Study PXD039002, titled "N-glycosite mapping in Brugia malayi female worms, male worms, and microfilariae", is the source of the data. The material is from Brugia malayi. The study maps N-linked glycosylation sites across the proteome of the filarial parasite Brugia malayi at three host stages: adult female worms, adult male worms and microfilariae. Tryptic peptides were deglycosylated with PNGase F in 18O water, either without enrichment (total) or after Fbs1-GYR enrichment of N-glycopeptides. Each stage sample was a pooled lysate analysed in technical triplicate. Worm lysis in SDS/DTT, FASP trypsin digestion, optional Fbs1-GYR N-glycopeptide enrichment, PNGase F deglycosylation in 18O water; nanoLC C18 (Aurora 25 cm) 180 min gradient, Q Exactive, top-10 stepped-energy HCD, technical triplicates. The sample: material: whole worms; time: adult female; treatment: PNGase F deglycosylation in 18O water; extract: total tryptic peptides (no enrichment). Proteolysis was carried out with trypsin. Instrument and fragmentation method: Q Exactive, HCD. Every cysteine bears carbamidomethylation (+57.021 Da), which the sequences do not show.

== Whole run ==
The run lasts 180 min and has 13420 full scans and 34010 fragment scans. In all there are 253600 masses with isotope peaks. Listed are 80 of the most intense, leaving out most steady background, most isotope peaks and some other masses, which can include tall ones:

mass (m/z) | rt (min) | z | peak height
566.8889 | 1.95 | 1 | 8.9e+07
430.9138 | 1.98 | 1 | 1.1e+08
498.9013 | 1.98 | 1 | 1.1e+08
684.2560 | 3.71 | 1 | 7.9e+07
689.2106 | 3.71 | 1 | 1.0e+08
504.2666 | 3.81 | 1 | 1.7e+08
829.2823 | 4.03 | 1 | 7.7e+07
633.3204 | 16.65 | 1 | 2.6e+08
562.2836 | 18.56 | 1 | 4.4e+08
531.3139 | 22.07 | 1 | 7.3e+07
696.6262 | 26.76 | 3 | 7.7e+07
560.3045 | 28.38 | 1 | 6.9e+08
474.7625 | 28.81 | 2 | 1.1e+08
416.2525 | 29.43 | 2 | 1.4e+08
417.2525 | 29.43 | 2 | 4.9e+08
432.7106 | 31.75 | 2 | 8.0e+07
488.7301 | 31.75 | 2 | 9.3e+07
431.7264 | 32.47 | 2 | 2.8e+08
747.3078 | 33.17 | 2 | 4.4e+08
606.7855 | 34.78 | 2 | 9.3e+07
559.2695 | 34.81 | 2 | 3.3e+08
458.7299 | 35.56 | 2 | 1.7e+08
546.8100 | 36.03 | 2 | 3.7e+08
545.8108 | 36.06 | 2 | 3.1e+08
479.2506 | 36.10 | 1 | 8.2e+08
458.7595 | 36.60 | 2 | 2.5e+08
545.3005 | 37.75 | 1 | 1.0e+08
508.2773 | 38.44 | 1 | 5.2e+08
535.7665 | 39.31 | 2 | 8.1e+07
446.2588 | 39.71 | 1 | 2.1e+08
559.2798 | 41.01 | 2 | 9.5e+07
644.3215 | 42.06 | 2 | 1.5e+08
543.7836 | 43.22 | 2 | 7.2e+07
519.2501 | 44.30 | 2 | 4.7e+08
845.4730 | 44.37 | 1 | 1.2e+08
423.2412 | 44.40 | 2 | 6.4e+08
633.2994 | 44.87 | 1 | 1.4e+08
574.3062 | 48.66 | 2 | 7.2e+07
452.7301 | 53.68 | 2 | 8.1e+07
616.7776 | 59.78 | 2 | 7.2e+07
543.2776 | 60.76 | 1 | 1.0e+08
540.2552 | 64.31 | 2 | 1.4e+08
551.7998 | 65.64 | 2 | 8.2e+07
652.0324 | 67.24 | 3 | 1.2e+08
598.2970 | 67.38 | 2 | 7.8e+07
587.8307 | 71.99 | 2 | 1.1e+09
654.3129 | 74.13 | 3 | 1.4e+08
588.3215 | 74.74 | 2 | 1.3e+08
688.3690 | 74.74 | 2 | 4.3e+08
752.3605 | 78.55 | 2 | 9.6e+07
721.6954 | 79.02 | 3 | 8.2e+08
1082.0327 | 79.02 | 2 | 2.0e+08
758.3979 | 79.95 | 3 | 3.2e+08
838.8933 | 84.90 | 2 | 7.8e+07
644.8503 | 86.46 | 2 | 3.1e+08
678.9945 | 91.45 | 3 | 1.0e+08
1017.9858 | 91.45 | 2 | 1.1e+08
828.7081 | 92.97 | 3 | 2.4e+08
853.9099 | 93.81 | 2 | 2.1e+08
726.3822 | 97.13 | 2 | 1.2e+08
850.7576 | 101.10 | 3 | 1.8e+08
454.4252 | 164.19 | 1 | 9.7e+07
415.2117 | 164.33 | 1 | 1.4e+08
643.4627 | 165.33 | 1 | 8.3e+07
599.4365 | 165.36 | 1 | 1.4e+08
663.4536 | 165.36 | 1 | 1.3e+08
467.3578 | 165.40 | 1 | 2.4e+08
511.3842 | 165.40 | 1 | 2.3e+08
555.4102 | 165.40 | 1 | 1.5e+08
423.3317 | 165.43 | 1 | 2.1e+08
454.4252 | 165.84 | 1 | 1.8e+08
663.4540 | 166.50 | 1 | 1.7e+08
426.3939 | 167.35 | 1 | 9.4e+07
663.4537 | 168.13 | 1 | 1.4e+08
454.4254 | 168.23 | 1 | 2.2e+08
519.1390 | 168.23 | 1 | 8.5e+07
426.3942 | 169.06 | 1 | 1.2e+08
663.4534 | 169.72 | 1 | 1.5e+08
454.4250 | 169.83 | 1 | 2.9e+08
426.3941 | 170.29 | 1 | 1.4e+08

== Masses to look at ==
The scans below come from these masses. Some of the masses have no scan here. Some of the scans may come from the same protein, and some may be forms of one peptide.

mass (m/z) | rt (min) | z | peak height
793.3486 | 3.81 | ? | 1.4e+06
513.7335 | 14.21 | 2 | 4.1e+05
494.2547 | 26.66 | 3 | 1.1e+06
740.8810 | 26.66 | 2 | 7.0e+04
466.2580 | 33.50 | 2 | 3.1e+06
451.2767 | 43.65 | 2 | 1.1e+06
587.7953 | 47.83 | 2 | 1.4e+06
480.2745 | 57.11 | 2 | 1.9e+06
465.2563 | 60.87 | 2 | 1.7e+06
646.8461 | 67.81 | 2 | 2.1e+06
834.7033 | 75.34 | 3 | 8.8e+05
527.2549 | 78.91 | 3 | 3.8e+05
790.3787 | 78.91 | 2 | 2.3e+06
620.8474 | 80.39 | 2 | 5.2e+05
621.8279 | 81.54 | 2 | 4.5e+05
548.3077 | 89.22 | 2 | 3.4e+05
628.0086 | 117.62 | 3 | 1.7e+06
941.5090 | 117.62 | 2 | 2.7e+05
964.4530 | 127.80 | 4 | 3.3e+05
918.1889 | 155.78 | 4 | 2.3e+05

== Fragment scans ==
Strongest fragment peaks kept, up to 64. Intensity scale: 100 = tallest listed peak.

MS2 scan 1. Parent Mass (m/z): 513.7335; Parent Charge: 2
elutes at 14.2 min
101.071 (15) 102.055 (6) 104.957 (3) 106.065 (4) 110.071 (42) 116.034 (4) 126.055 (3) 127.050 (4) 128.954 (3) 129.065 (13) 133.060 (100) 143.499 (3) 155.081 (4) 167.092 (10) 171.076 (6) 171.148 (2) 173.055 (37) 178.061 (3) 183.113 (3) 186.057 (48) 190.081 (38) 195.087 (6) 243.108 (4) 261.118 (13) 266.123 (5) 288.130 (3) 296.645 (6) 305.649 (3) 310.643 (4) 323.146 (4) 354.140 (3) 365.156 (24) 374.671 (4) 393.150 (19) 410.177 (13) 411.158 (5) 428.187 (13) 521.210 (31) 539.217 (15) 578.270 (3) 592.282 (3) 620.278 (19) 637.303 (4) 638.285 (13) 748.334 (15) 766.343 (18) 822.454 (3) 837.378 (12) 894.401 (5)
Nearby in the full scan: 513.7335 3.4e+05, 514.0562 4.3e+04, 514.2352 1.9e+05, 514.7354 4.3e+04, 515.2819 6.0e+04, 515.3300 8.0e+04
Top hit: ESGHQVQAGN (prob. 0.99)
Source protein: T-complex protein 1 subunit gamma (bma-cct-3, A0A0K0IYP4)
Ions assigned:
y1: 133.060
imm. H: 110.071
y2: 190.081
y2-17: 173.055
b5-18: 521.210
b6-18: 620.278
b4-18: 393.150
b7: 766.343
imm. Q: 101.071
b7-18: 748.334
b5: 539.217
internal-AG: 129.065
b6: 638.285
internal-SGHQ: 410.177
y3: 261.118
b8: 837.378
internal-GH-28: 167.092
a1: 102.055
internal-GH: 195.087
b4: 411.158
internal-HQ: 266.123
b9: 894.401
y1-17: 116.034
internal-GHQ: 323.146
b6-18^2: 310.643
y3-18: 243.108
b7-18^2: 374.671

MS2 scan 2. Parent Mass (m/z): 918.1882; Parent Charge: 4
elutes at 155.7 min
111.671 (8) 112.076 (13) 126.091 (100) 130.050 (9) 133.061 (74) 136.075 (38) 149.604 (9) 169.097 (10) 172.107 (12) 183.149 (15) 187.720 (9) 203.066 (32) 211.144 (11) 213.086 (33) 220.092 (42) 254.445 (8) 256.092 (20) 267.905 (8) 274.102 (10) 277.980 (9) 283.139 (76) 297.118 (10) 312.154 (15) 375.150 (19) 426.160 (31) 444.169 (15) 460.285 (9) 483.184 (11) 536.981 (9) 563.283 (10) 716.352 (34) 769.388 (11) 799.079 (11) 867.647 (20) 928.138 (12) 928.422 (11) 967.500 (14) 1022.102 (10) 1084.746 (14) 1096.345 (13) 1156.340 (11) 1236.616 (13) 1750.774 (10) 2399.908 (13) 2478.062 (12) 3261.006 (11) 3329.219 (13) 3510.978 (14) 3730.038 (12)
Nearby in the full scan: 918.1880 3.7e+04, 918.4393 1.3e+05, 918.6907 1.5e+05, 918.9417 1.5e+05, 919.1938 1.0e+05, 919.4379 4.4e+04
Top hit: not identified

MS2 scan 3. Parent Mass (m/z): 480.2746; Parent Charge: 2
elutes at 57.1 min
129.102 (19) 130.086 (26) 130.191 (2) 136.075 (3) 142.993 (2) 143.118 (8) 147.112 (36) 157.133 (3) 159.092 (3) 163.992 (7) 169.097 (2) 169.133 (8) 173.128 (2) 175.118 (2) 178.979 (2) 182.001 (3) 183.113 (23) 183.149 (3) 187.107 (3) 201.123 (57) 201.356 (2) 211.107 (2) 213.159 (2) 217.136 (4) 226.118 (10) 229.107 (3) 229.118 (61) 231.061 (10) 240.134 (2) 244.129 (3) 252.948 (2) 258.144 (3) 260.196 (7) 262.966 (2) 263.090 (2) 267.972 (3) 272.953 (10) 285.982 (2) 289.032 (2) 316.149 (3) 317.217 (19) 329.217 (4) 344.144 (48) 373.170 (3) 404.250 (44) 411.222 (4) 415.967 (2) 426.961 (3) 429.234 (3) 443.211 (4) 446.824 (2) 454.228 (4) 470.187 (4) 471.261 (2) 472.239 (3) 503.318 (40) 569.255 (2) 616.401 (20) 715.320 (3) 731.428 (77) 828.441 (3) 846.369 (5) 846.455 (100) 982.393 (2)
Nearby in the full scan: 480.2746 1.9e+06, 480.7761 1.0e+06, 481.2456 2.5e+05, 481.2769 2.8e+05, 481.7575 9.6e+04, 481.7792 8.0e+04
Top hit: IDDIVSGIK (prob. 0.99)
Source protein: T-complex protein 1 subunit gamma (bma-cct-3, A0A0K0IYP4)
Ions assigned:
y8: 846.455
y7: 731.428
b2: 229.118
a2: 201.123
b3: 344.144
y4: 404.250
y5: 503.318
y1: 147.112
y1-17: 130.086
y6: 616.401
y1-18: 129.102
y3: 317.217
internal-VSG-18: 226.118
internal-DD: 231.061
y2: 260.196
internal-DDIV: 443.211
a3: 316.149
internal-VSG: 244.129
y8-18: 828.441
internal-VS: 187.107
internal-SGI: 258.144
internal-VS-18: 169.097
internal-IV: 213.159
internal-SGI-18: 240.134
b2-18: 211.107

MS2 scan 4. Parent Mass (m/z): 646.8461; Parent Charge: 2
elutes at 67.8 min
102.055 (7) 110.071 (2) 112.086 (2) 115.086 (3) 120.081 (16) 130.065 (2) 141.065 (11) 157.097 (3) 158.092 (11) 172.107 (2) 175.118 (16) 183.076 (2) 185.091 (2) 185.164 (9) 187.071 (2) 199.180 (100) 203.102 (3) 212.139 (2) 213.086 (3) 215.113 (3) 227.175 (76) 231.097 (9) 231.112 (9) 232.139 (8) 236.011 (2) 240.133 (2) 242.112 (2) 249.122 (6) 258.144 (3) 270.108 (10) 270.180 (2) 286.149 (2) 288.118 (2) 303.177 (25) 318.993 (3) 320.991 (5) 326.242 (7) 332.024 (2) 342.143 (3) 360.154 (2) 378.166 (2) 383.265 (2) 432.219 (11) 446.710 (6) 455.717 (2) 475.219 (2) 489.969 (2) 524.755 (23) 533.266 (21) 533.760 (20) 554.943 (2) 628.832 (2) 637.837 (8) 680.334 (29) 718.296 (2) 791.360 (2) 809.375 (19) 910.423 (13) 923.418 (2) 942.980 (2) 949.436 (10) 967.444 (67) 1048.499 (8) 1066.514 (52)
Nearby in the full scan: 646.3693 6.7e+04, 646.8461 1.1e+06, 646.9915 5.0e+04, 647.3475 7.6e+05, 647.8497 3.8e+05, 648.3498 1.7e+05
Top hit: LLVGTEFTEAGR (prob. 0.99)
Source protein: Bm8593 (Bm8593, A0A0J9Y9I6)
Ions assigned:
a2: 199.180
b2: 227.175
y9: 967.444
y10: 1066.514
y6: 680.334
y3: 303.177
y10-18^2: 524.755
y5: 533.266
y10^2: 533.760
y7: 809.375
imm. F: 120.081
y1: 175.118
y8: 910.423
y4: 432.219
y1-17: 158.092
y9-18: 949.436
internal-GTE-18: 270.108
internal-FT-18: 231.112
internal-TE: 231.097
y2: 232.139
y10-18: 1048.499
parent-18^2: 637.837
b3: 326.242
imm. E: 102.055
internal-FT: 249.122
y8-18^2: 446.710
internal-VG: 157.097
y2-17: 215.113
internal-TE-28: 203.102
internal-TE-18: 213.086
internal-VGT: 258.144
y9-18^2: 475.219
internal-GTE: 288.118
y8^2: 455.717
internal-LVG: 270.180
y3-17: 286.149
internal-TEF-18: 360.154
internal-VGT-18: 240.133
internal-TEF: 378.166
b4: 383.265
y7-18: 791.360
imm. R-17: 112.086

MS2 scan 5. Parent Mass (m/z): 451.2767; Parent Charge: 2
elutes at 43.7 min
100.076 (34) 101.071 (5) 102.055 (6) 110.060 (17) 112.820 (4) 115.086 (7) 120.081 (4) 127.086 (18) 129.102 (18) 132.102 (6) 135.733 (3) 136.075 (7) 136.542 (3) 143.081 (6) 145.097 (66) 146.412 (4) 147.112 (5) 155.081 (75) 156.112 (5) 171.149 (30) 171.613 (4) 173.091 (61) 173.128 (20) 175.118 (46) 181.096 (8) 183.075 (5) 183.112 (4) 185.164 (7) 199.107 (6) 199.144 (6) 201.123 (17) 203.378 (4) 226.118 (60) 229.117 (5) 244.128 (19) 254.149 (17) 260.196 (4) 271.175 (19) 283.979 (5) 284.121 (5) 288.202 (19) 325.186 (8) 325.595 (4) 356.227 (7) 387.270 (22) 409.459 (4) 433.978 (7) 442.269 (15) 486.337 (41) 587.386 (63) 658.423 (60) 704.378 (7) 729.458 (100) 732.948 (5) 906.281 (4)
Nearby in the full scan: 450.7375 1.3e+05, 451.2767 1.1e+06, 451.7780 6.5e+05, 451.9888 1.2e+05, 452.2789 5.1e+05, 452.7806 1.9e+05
Top hit: ATAATVVLR (prob. 0.99)
Source protein: T-complex protein 1 subunit gamma (bma-cct-3, A0A0K0IYP4)
Ions assigned:
y7: 729.458
b2-18: 155.081
a2: 145.097
y5: 587.386
b2: 173.091
b3-18: 226.118
y6: 658.423
y1: 175.118
y4: 486.337
internal-VV-28: 171.149
y3: 387.270
internal-TV-28: 173.128
b3: 244.128
y2-17: 271.175
y2: 288.202
internal-TV: 201.123
parent-18^2: 442.269
y7-18^2: 356.227
internal-AA-28: 115.086
internal-AA: 143.081
internal-VV: 199.144
internal-TV-18: 183.112

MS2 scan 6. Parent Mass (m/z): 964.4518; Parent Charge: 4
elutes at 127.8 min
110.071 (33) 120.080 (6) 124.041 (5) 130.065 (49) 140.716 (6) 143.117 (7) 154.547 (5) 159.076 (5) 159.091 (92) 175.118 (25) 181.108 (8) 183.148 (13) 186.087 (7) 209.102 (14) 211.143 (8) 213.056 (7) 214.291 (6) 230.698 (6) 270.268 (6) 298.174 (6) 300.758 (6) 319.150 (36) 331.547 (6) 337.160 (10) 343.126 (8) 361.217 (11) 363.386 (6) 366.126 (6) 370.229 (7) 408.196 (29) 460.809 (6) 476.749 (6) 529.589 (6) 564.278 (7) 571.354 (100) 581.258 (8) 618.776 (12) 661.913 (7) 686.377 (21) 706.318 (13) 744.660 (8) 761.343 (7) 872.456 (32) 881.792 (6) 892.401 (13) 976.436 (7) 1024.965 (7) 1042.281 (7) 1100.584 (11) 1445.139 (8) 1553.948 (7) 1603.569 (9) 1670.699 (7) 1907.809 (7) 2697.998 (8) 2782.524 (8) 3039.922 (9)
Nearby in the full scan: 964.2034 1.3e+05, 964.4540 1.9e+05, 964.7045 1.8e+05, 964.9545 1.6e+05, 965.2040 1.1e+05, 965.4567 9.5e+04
Top hit: HAQAPSNWTWGIDGCTGQLADMNELNIWDPLSVR with an M+2 precursor (prob. 0.55) or HAQAPSNWTWGIDGCTGQLADMNELN(+0.98)IWDPLSVR with an M+1 precursor (prob. 0.25) or HAQAPSNWTWGIDGCTGQLADMN(+0.98)ELNIWDPLSVR with an M+1 precursor (prob. 0.05)
The 1 Da shift has two readings: isotope or deamidation.
Source protein: T-complex protein 1 subunit gamma (bma-cct-3, A0A0K0IYP4)
Ions assigned (first sequence):
y5: 571.354
imm. W: 159.091
b3-18: 319.150
imm. H: 110.071
y7: 872.456
b4: 408.196
y1: 175.118
y6: 686.377
b2: 209.102
b7: 706.318
b8: 892.401
internal-PL-28: 183.148
b11^2: 618.776
y3: 361.217
b3: 337.160
internal-PL: 211.143
b10-18^2: 581.258
a2: 181.108
b14^2: 761.343
internal-GQ: 186.087
internal-PLS: 298.174
internal-TG: 159.076

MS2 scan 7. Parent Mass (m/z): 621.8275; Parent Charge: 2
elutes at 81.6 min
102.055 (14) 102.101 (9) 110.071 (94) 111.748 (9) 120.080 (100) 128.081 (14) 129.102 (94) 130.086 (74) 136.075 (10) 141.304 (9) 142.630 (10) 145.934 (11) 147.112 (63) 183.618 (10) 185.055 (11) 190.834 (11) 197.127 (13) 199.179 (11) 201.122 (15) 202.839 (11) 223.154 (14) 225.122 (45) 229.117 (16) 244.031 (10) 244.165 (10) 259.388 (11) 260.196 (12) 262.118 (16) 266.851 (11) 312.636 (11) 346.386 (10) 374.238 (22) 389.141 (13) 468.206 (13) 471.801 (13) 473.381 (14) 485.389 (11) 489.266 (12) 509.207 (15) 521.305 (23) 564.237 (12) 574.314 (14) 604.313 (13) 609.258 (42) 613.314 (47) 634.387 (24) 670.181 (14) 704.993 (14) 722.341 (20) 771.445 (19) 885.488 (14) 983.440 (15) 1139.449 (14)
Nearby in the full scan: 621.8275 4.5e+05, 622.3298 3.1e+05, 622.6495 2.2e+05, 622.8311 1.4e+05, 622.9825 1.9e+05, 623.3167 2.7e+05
Top hit: (+42.01)-SLDNHLFNLK (prob. 0.99)
Source protein: BMA-DID-2, isoform b (bma-did-2, A0A1P6BMA1)
Ions assigned:
imm. F: 120.080
imm. H: 110.071
y1-18: 129.102
y1-17: 130.086
y1: 147.112
parent-17^2: 613.314
b2-18: 225.122
b5: 609.258
y5: 634.387
y4: 521.305
y3: 374.238
b6: 722.341
y6: 771.445
internal-LD: 229.117
internal-FN: 262.118
internal-LD-28: 201.122
a1: 102.055
y7: 885.488
y2: 260.196

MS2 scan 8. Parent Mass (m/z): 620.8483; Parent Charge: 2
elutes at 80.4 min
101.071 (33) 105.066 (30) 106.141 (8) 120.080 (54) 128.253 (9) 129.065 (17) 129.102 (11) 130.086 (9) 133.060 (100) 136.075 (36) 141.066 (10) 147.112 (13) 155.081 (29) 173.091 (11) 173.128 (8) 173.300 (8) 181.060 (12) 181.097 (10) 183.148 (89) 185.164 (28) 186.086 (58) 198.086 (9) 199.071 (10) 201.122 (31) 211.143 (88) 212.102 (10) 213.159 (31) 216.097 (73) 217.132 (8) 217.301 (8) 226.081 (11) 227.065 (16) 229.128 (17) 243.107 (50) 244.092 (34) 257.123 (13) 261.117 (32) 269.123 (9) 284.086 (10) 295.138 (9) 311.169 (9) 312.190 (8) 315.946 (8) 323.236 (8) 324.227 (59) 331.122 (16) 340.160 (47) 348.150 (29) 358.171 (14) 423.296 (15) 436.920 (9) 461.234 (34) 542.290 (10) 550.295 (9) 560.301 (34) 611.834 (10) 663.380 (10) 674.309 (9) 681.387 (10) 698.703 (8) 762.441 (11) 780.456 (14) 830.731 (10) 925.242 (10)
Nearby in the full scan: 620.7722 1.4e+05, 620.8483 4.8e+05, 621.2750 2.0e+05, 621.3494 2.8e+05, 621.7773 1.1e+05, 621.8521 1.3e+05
Top hit: AGGATPIIVLSQN (prob. 0.99)
Source protein: T-complex protein 1 subunit gamma (bma-cct-3, A0A0K0IYP4)
Ions assigned:
y1: 133.060
internal-PII: 324.227
b3: 186.086
y2-18: 243.107
b5-18: 340.160
y2-17: 244.092
y5: 560.301
y4: 461.234
a2: 101.071
y2: 261.117
y3: 348.150
a4: 229.128
b2: 129.065
y3-17: 331.122
internal-PIIV: 423.296
b5: 358.171
b9: 780.456
b4: 257.123
b9-18: 762.441
y5-18: 542.290
b8-18: 663.380
b8: 681.387
parent-18^2: 611.834
b7-18: 550.295
internal-TPI: 312.190

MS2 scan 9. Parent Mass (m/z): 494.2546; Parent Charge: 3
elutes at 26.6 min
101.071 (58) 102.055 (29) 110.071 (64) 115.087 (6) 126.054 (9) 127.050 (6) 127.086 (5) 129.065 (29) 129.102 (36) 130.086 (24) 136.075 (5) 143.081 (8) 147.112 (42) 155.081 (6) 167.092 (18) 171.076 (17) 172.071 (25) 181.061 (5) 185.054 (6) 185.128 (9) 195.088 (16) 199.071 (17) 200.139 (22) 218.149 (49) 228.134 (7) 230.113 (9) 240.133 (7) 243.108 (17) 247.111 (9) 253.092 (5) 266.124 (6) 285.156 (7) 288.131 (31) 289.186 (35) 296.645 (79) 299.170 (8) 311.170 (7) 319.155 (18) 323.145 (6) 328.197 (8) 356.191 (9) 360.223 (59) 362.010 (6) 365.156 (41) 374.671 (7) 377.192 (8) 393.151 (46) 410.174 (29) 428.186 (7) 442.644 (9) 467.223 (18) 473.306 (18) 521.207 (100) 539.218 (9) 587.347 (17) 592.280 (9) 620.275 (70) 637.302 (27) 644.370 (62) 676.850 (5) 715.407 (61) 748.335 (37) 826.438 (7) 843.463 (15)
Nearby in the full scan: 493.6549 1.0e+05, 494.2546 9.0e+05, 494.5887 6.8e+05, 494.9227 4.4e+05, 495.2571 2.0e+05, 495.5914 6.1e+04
Compared with scan 1, the neutral mass is about 454.29 Da heavier. Shared peaks include that scan's b5. Shifted by that mass: scan 1's y1 to 587.347 (y6 here), y2 to 644.370 (y7 here), y3 to 715.407 (y8 here).
Top hit: ESGHQVQAGNIAAAK (prob. 0.99)
Source protein: T-complex protein 1 subunit gamma (bma-cct-3, A0A0K0IYP4)
Ions assigned:
b5-18: 521.207
b6-18: 620.275
imm. H: 110.071
y7: 644.370
y8: 715.407
y4: 360.223
imm. Q: 101.071
y2: 218.149
b4-18: 393.151
y1: 147.112
b7-18: 748.335
y1-18: 129.102
y3: 289.186
internal-SGHQ: 410.174
a1: 102.055
internal-AG: 129.065
internal-GN: 172.071
y1-17: 130.086
y2-18: 200.139
internal-GH-28: 167.092
y5: 473.306
y6: 587.347
internal-AGN: 243.108
b2-18: 199.071
internal-GH: 195.088
y9: 843.463
b5: 539.218
internal-IA: 185.128
internal-QVQ: 356.191
internal-AA: 143.081
internal-VQA: 299.170
y9-17: 826.438
internal-GNI: 285.156
b7-18^2: 374.671
internal-QV: 228.134
internal-AA-28: 115.087
internal-HQ: 266.124
internal-GHQ: 323.145

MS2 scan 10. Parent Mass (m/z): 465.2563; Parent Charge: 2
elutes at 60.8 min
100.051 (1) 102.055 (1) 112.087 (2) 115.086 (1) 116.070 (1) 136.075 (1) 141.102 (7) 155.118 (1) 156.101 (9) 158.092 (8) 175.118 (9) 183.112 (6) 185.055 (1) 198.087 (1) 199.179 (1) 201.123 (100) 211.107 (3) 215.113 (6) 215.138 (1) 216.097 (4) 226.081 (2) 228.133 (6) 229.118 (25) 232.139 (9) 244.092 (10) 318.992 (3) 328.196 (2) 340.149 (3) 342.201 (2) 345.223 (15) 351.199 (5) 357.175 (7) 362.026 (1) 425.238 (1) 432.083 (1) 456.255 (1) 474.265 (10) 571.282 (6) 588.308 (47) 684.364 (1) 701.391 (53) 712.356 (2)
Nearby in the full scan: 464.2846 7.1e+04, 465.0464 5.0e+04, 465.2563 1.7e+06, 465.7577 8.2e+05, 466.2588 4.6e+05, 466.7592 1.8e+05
Top hit: DIINEIGR (prob. 0.95)
Source protein: T-complex protein 1 subunit gamma (bma-cct-3, A0A0K0IYP4)
Ions assigned:
a2: 201.123
y6: 701.391
y5: 588.308
b2: 229.118
y3: 345.223
internal-NE: 244.092
y4: 474.265
y1: 175.118
y2: 232.139
y1-17: 158.092
internal-INE: 357.175
y5-17: 571.282
y2-17: 215.113
internal-IN: 228.133
y6^2: 351.199
internal-NE-28: 216.097
b2-18: 211.107
y3-17: 328.196
b3: 342.201
internal-NE-18: 226.081
imm. R-17: 112.087
imm. E: 102.055
y4-18: 456.255
y6-17: 684.364

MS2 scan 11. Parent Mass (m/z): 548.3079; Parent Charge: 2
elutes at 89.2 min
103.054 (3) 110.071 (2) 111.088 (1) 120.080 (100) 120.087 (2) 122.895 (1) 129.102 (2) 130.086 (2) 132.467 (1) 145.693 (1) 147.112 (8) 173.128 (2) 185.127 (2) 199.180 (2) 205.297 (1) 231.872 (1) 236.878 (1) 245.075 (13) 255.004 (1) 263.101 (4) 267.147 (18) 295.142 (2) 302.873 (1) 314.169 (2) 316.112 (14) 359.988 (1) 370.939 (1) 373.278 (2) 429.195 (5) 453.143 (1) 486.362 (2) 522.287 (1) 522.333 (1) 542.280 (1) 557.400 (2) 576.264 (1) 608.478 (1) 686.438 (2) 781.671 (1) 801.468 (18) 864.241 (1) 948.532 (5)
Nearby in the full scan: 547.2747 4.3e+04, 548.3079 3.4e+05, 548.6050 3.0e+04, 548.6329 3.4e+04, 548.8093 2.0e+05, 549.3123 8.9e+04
Top hit: FFDEALLIK (prob. 0.99)
Source protein: BTB/POZ domain containing protein (Bm8155, A0A0K0JUX9)
Ions assigned:
imm. F: 120.080
y7: 801.468
a2: 267.147
internal-DEA: 316.112
internal-DE: 245.075
y1: 147.112
y8: 948.532
internal-DEAL: 429.195
internal-FD: 263.101
y5: 557.400
y1-18: 129.102
y1-17: 130.086
y6: 686.438
b2: 295.142
internal-EAL: 314.169
y4: 486.362
y3: 373.278
internal-AL: 185.127

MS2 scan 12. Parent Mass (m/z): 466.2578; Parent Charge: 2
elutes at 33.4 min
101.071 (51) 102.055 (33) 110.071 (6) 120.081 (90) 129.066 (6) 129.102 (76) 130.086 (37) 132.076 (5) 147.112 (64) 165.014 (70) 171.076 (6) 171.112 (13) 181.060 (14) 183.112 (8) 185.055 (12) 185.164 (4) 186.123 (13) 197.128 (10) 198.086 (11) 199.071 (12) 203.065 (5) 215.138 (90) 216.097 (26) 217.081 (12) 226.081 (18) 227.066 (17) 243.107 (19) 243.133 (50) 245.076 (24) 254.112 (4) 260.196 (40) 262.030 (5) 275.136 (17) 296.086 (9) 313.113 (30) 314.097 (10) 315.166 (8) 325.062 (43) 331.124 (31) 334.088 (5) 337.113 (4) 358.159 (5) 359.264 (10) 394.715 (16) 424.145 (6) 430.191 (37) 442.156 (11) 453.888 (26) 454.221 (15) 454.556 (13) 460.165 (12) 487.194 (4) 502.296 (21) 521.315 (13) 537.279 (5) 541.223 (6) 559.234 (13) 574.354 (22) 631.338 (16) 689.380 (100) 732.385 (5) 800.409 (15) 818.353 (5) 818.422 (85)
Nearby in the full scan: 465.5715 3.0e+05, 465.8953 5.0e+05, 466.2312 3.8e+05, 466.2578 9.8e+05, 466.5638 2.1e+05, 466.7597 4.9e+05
Top hit: IEDSQVIK (prob. 0.99)
Source protein: T-complex protein 1 subunit gamma (bma-cct-3, A0A0K0IYP4)
Ions assigned:
y6: 689.380
a2: 215.138
y7: 818.422
y1-18: 129.102
y1: 147.112
imm. Q: 101.071
b2: 243.133
y2: 260.196
y1-17: 130.086
internal-DSQV: 430.191
imm. E: 102.055
internal-DSQ: 331.124
internal-DSQ-18: 313.113
y5: 574.354
y7-18: 800.409
internal-EDSQ: 460.165
y3: 359.264
internal-SQV: 315.166
b3: 358.159

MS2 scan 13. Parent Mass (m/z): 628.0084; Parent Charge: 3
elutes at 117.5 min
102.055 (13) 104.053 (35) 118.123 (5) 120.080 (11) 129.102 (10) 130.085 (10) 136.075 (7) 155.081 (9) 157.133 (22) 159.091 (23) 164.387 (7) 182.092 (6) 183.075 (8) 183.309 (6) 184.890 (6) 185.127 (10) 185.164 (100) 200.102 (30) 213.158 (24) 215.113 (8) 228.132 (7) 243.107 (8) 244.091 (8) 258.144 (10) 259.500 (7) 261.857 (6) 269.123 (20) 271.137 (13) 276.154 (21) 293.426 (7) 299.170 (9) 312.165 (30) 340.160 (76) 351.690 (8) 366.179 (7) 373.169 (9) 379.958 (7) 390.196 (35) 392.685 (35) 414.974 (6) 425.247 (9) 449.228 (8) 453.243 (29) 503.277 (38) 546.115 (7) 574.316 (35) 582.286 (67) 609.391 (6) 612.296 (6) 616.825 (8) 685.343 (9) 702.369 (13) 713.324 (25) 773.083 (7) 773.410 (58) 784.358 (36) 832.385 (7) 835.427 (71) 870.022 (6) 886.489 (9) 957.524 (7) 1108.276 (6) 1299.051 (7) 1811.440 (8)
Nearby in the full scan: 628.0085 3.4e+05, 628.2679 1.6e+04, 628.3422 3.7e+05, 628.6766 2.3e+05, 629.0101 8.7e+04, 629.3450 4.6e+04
Top hit: LVPGGGAIEMALAQALNEK (prob. 0.99)
Source protein: T-complex protein 1 subunit gamma (bma-cct-3, A0A0K0IYP4)
Ions assigned:
a2: 185.164
internal-PGGGA: 340.160
y17^2: 835.427
y7: 773.410
y4: 503.277
y3: 390.196
y5: 574.316
imm. M: 104.053
internal-AQ: 200.102
internal-PGGGAI: 453.243
b2: 213.158
internal-AI-28: 157.133
y2: 276.154
internal-PGGG: 269.123
imm. E: 102.055
y6: 702.369
internal-AQA: 271.137
y1-17: 130.085
y2-18: 258.144
y1-18: 129.102
internal-AI: 185.127
internal-PG: 155.081
y6-17: 685.343
y3-17: 373.169
y8: 886.489
internal-ALN: 299.170
y6^2: 351.690
internal-GGGA: 243.107
internal-NE: 244.091
y9: 957.524
internal-LN: 228.132

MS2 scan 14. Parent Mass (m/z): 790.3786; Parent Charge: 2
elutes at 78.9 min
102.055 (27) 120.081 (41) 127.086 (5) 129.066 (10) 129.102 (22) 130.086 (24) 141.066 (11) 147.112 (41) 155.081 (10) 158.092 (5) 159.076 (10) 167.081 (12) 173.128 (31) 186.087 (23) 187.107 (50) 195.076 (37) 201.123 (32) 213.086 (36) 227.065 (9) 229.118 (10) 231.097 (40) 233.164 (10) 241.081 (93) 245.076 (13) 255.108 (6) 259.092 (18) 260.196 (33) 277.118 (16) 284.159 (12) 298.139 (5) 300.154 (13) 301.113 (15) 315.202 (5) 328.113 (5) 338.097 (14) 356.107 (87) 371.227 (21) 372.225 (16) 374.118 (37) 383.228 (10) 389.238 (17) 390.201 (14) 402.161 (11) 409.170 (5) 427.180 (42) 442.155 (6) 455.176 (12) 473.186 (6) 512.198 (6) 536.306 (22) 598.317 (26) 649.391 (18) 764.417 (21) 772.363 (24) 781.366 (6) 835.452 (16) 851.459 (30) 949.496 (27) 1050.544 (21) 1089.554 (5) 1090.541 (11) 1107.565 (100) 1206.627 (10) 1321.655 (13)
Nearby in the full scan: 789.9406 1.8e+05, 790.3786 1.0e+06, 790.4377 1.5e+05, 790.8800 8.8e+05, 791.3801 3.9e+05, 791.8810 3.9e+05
Top hit: EEDVGTNADLFEIK (prob. 0.99)
Source protein: T-complex protein 1 subunit gamma (bma-cct-3, A0A0K0IYP4)
Ions assigned:
y10: 1107.565
b2-18: 241.081
b3-18: 356.107
imm. F: 120.081
y1: 147.112
a2: 231.097
b3: 374.118
y2: 260.196
internal-DL-28: 201.123
y8: 949.496
a1: 102.055
y1-17: 130.086
internal-NA: 186.087
y1-18: 129.102
y4: 536.306
y6: 764.417
y3-18: 371.227
y9: 1050.544
y5: 649.391
b2: 259.092
y3: 389.238
internal-FE: 277.118
y7: 835.452
internal-NAD: 301.113
internal-LFE: 390.201
internal-ED: 245.076
y12: 1321.655
internal-ADL: 300.154
b4-18: 455.176
internal-GT-18: 141.066
y10-17: 1090.541
internal-TNAD: 402.161
internal-GT: 159.076
internal-DL: 229.118
y11: 1206.627
internal-ED-18: 227.065
b5-18: 512.198
b4: 473.186
parent-18^2: 781.366
internal-NA-28: 158.092
y10-18: 1089.554

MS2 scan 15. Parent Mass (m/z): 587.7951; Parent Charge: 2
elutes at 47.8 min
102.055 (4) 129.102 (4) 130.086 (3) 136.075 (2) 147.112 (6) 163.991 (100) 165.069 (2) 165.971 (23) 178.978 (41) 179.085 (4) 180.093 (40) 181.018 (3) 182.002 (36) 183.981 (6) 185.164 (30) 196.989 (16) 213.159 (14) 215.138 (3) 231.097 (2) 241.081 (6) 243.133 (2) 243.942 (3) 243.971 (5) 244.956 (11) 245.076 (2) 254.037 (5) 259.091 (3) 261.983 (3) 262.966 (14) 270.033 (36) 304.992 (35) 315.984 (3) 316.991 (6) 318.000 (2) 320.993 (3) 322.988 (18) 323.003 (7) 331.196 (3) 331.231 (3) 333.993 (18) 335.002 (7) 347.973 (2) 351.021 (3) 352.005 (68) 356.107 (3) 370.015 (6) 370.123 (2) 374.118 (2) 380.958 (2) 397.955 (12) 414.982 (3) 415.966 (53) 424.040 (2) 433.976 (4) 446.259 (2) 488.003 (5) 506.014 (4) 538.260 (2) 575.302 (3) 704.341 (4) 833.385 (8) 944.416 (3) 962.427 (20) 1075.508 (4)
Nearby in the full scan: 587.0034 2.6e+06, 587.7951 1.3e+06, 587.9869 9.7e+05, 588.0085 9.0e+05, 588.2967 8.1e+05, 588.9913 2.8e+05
Top hit: VLEEEEDAIK (prob. 0.90)
Source protein: T-complex protein 1 subunit gamma (bma-cct-3, A0A0K0IYP4)
Ions assigned:
a2: 185.164
y8: 962.427
b2: 213.159
y7: 833.385
y1: 147.112
imm. E: 102.055
y6: 704.341
y1-18: 129.102
y9: 1075.508
y8-18: 944.416
y3: 331.231
y1-17: 130.086
y5: 575.302
y4: 446.259
y9^2: 538.260

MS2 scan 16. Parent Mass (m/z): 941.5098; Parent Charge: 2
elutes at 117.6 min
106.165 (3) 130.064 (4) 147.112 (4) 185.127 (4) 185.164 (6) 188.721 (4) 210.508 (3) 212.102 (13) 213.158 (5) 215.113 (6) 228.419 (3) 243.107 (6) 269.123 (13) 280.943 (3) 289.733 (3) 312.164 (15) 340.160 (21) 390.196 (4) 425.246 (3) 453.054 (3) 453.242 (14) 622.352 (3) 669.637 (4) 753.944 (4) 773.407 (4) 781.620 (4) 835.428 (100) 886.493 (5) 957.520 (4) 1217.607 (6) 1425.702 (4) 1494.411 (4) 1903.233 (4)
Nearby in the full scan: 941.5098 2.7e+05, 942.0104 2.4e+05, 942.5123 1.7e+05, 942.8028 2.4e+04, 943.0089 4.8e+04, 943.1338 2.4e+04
Same neutral mass as scan 13, at another charge and at about the same time. Shared peaks include scan 13's b2, y3, y7, y8, y9 and y17^2.
Top hit: LVPGGGAIEMALAQALNEK (prob. 0.90)
Source protein: T-complex protein 1 subunit gamma (bma-cct-3, A0A0K0IYP4)
Ions assigned:
y17^2: 835.428
internal-PGGGA: 340.160
internal-PGGGAI: 453.242
internal-PGGG: 269.123
internal-PGG: 212.102
y11: 1217.607
internal-GGGA: 243.107
a2: 185.164
y8: 886.493
b2: 213.158
y9: 957.520
internal-AI: 185.127
y3: 390.196
y1: 147.112
y7: 773.407

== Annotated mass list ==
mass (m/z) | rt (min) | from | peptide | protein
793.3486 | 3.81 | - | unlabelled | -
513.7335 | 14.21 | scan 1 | ESGHQVQAGN | bma-cct-3
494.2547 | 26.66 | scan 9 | ESGHQVQAGNIAAAK | bma-cct-3
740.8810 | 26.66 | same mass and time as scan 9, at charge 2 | ESGHQVQAGNIAAAK | bma-cct-3
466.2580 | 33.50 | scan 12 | IEDSQVIK | bma-cct-3
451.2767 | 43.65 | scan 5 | ATAATVVLR | bma-cct-3
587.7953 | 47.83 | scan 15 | VLEEEEDAIK | bma-cct-3
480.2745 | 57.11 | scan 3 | IDDIVSGIK | bma-cct-3
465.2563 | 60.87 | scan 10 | DIINEIGR | bma-cct-3
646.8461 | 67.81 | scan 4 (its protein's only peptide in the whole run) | LLVGTEFTEAGR | Bm8593 (A0A0J9Y9I6) (rests on one peptide)
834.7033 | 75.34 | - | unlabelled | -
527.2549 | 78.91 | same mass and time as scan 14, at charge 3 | EEDVGTNADLFEIK | bma-cct-3
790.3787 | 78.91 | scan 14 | EEDVGTNADLFEIK | bma-cct-3
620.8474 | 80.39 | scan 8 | AGGATPIIVLSQN | bma-cct-3
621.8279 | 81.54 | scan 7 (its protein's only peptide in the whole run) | (+42.01)-SLDNHLFNLK | bma-did-2 (rests on one peptide)
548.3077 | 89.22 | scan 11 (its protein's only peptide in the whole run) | FFDEALLIK | BTB/POZ domain containing protein (A0A0K0JUX9) (rests on one peptide)
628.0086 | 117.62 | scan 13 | LVPGGGAIEMALAQALNEK | bma-cct-3
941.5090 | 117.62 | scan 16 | LVPGGGAIEMALAQALNEK | bma-cct-3
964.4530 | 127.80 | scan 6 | HAQAPSNWTWGIDGCTGQLADMNELNIWDPLSVR with an M+2 precursor (uncertain) | bma-cct-3
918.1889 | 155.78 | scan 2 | unlabelled | -

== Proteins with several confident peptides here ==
- Scans 1, 3, 5, 6, 8, 9, 10, 12, 13, 14, 15 and 16: 11 peptides of T-complex protein 1 subunit gamma (bma-cct-3, A0A0K0IYP4). These scans cover residues 4-16, 20-34, 213-220, 271-280, 344-357, 372-380, 385-392, 410-428, 473-506 and 523-531 of its 547 residues.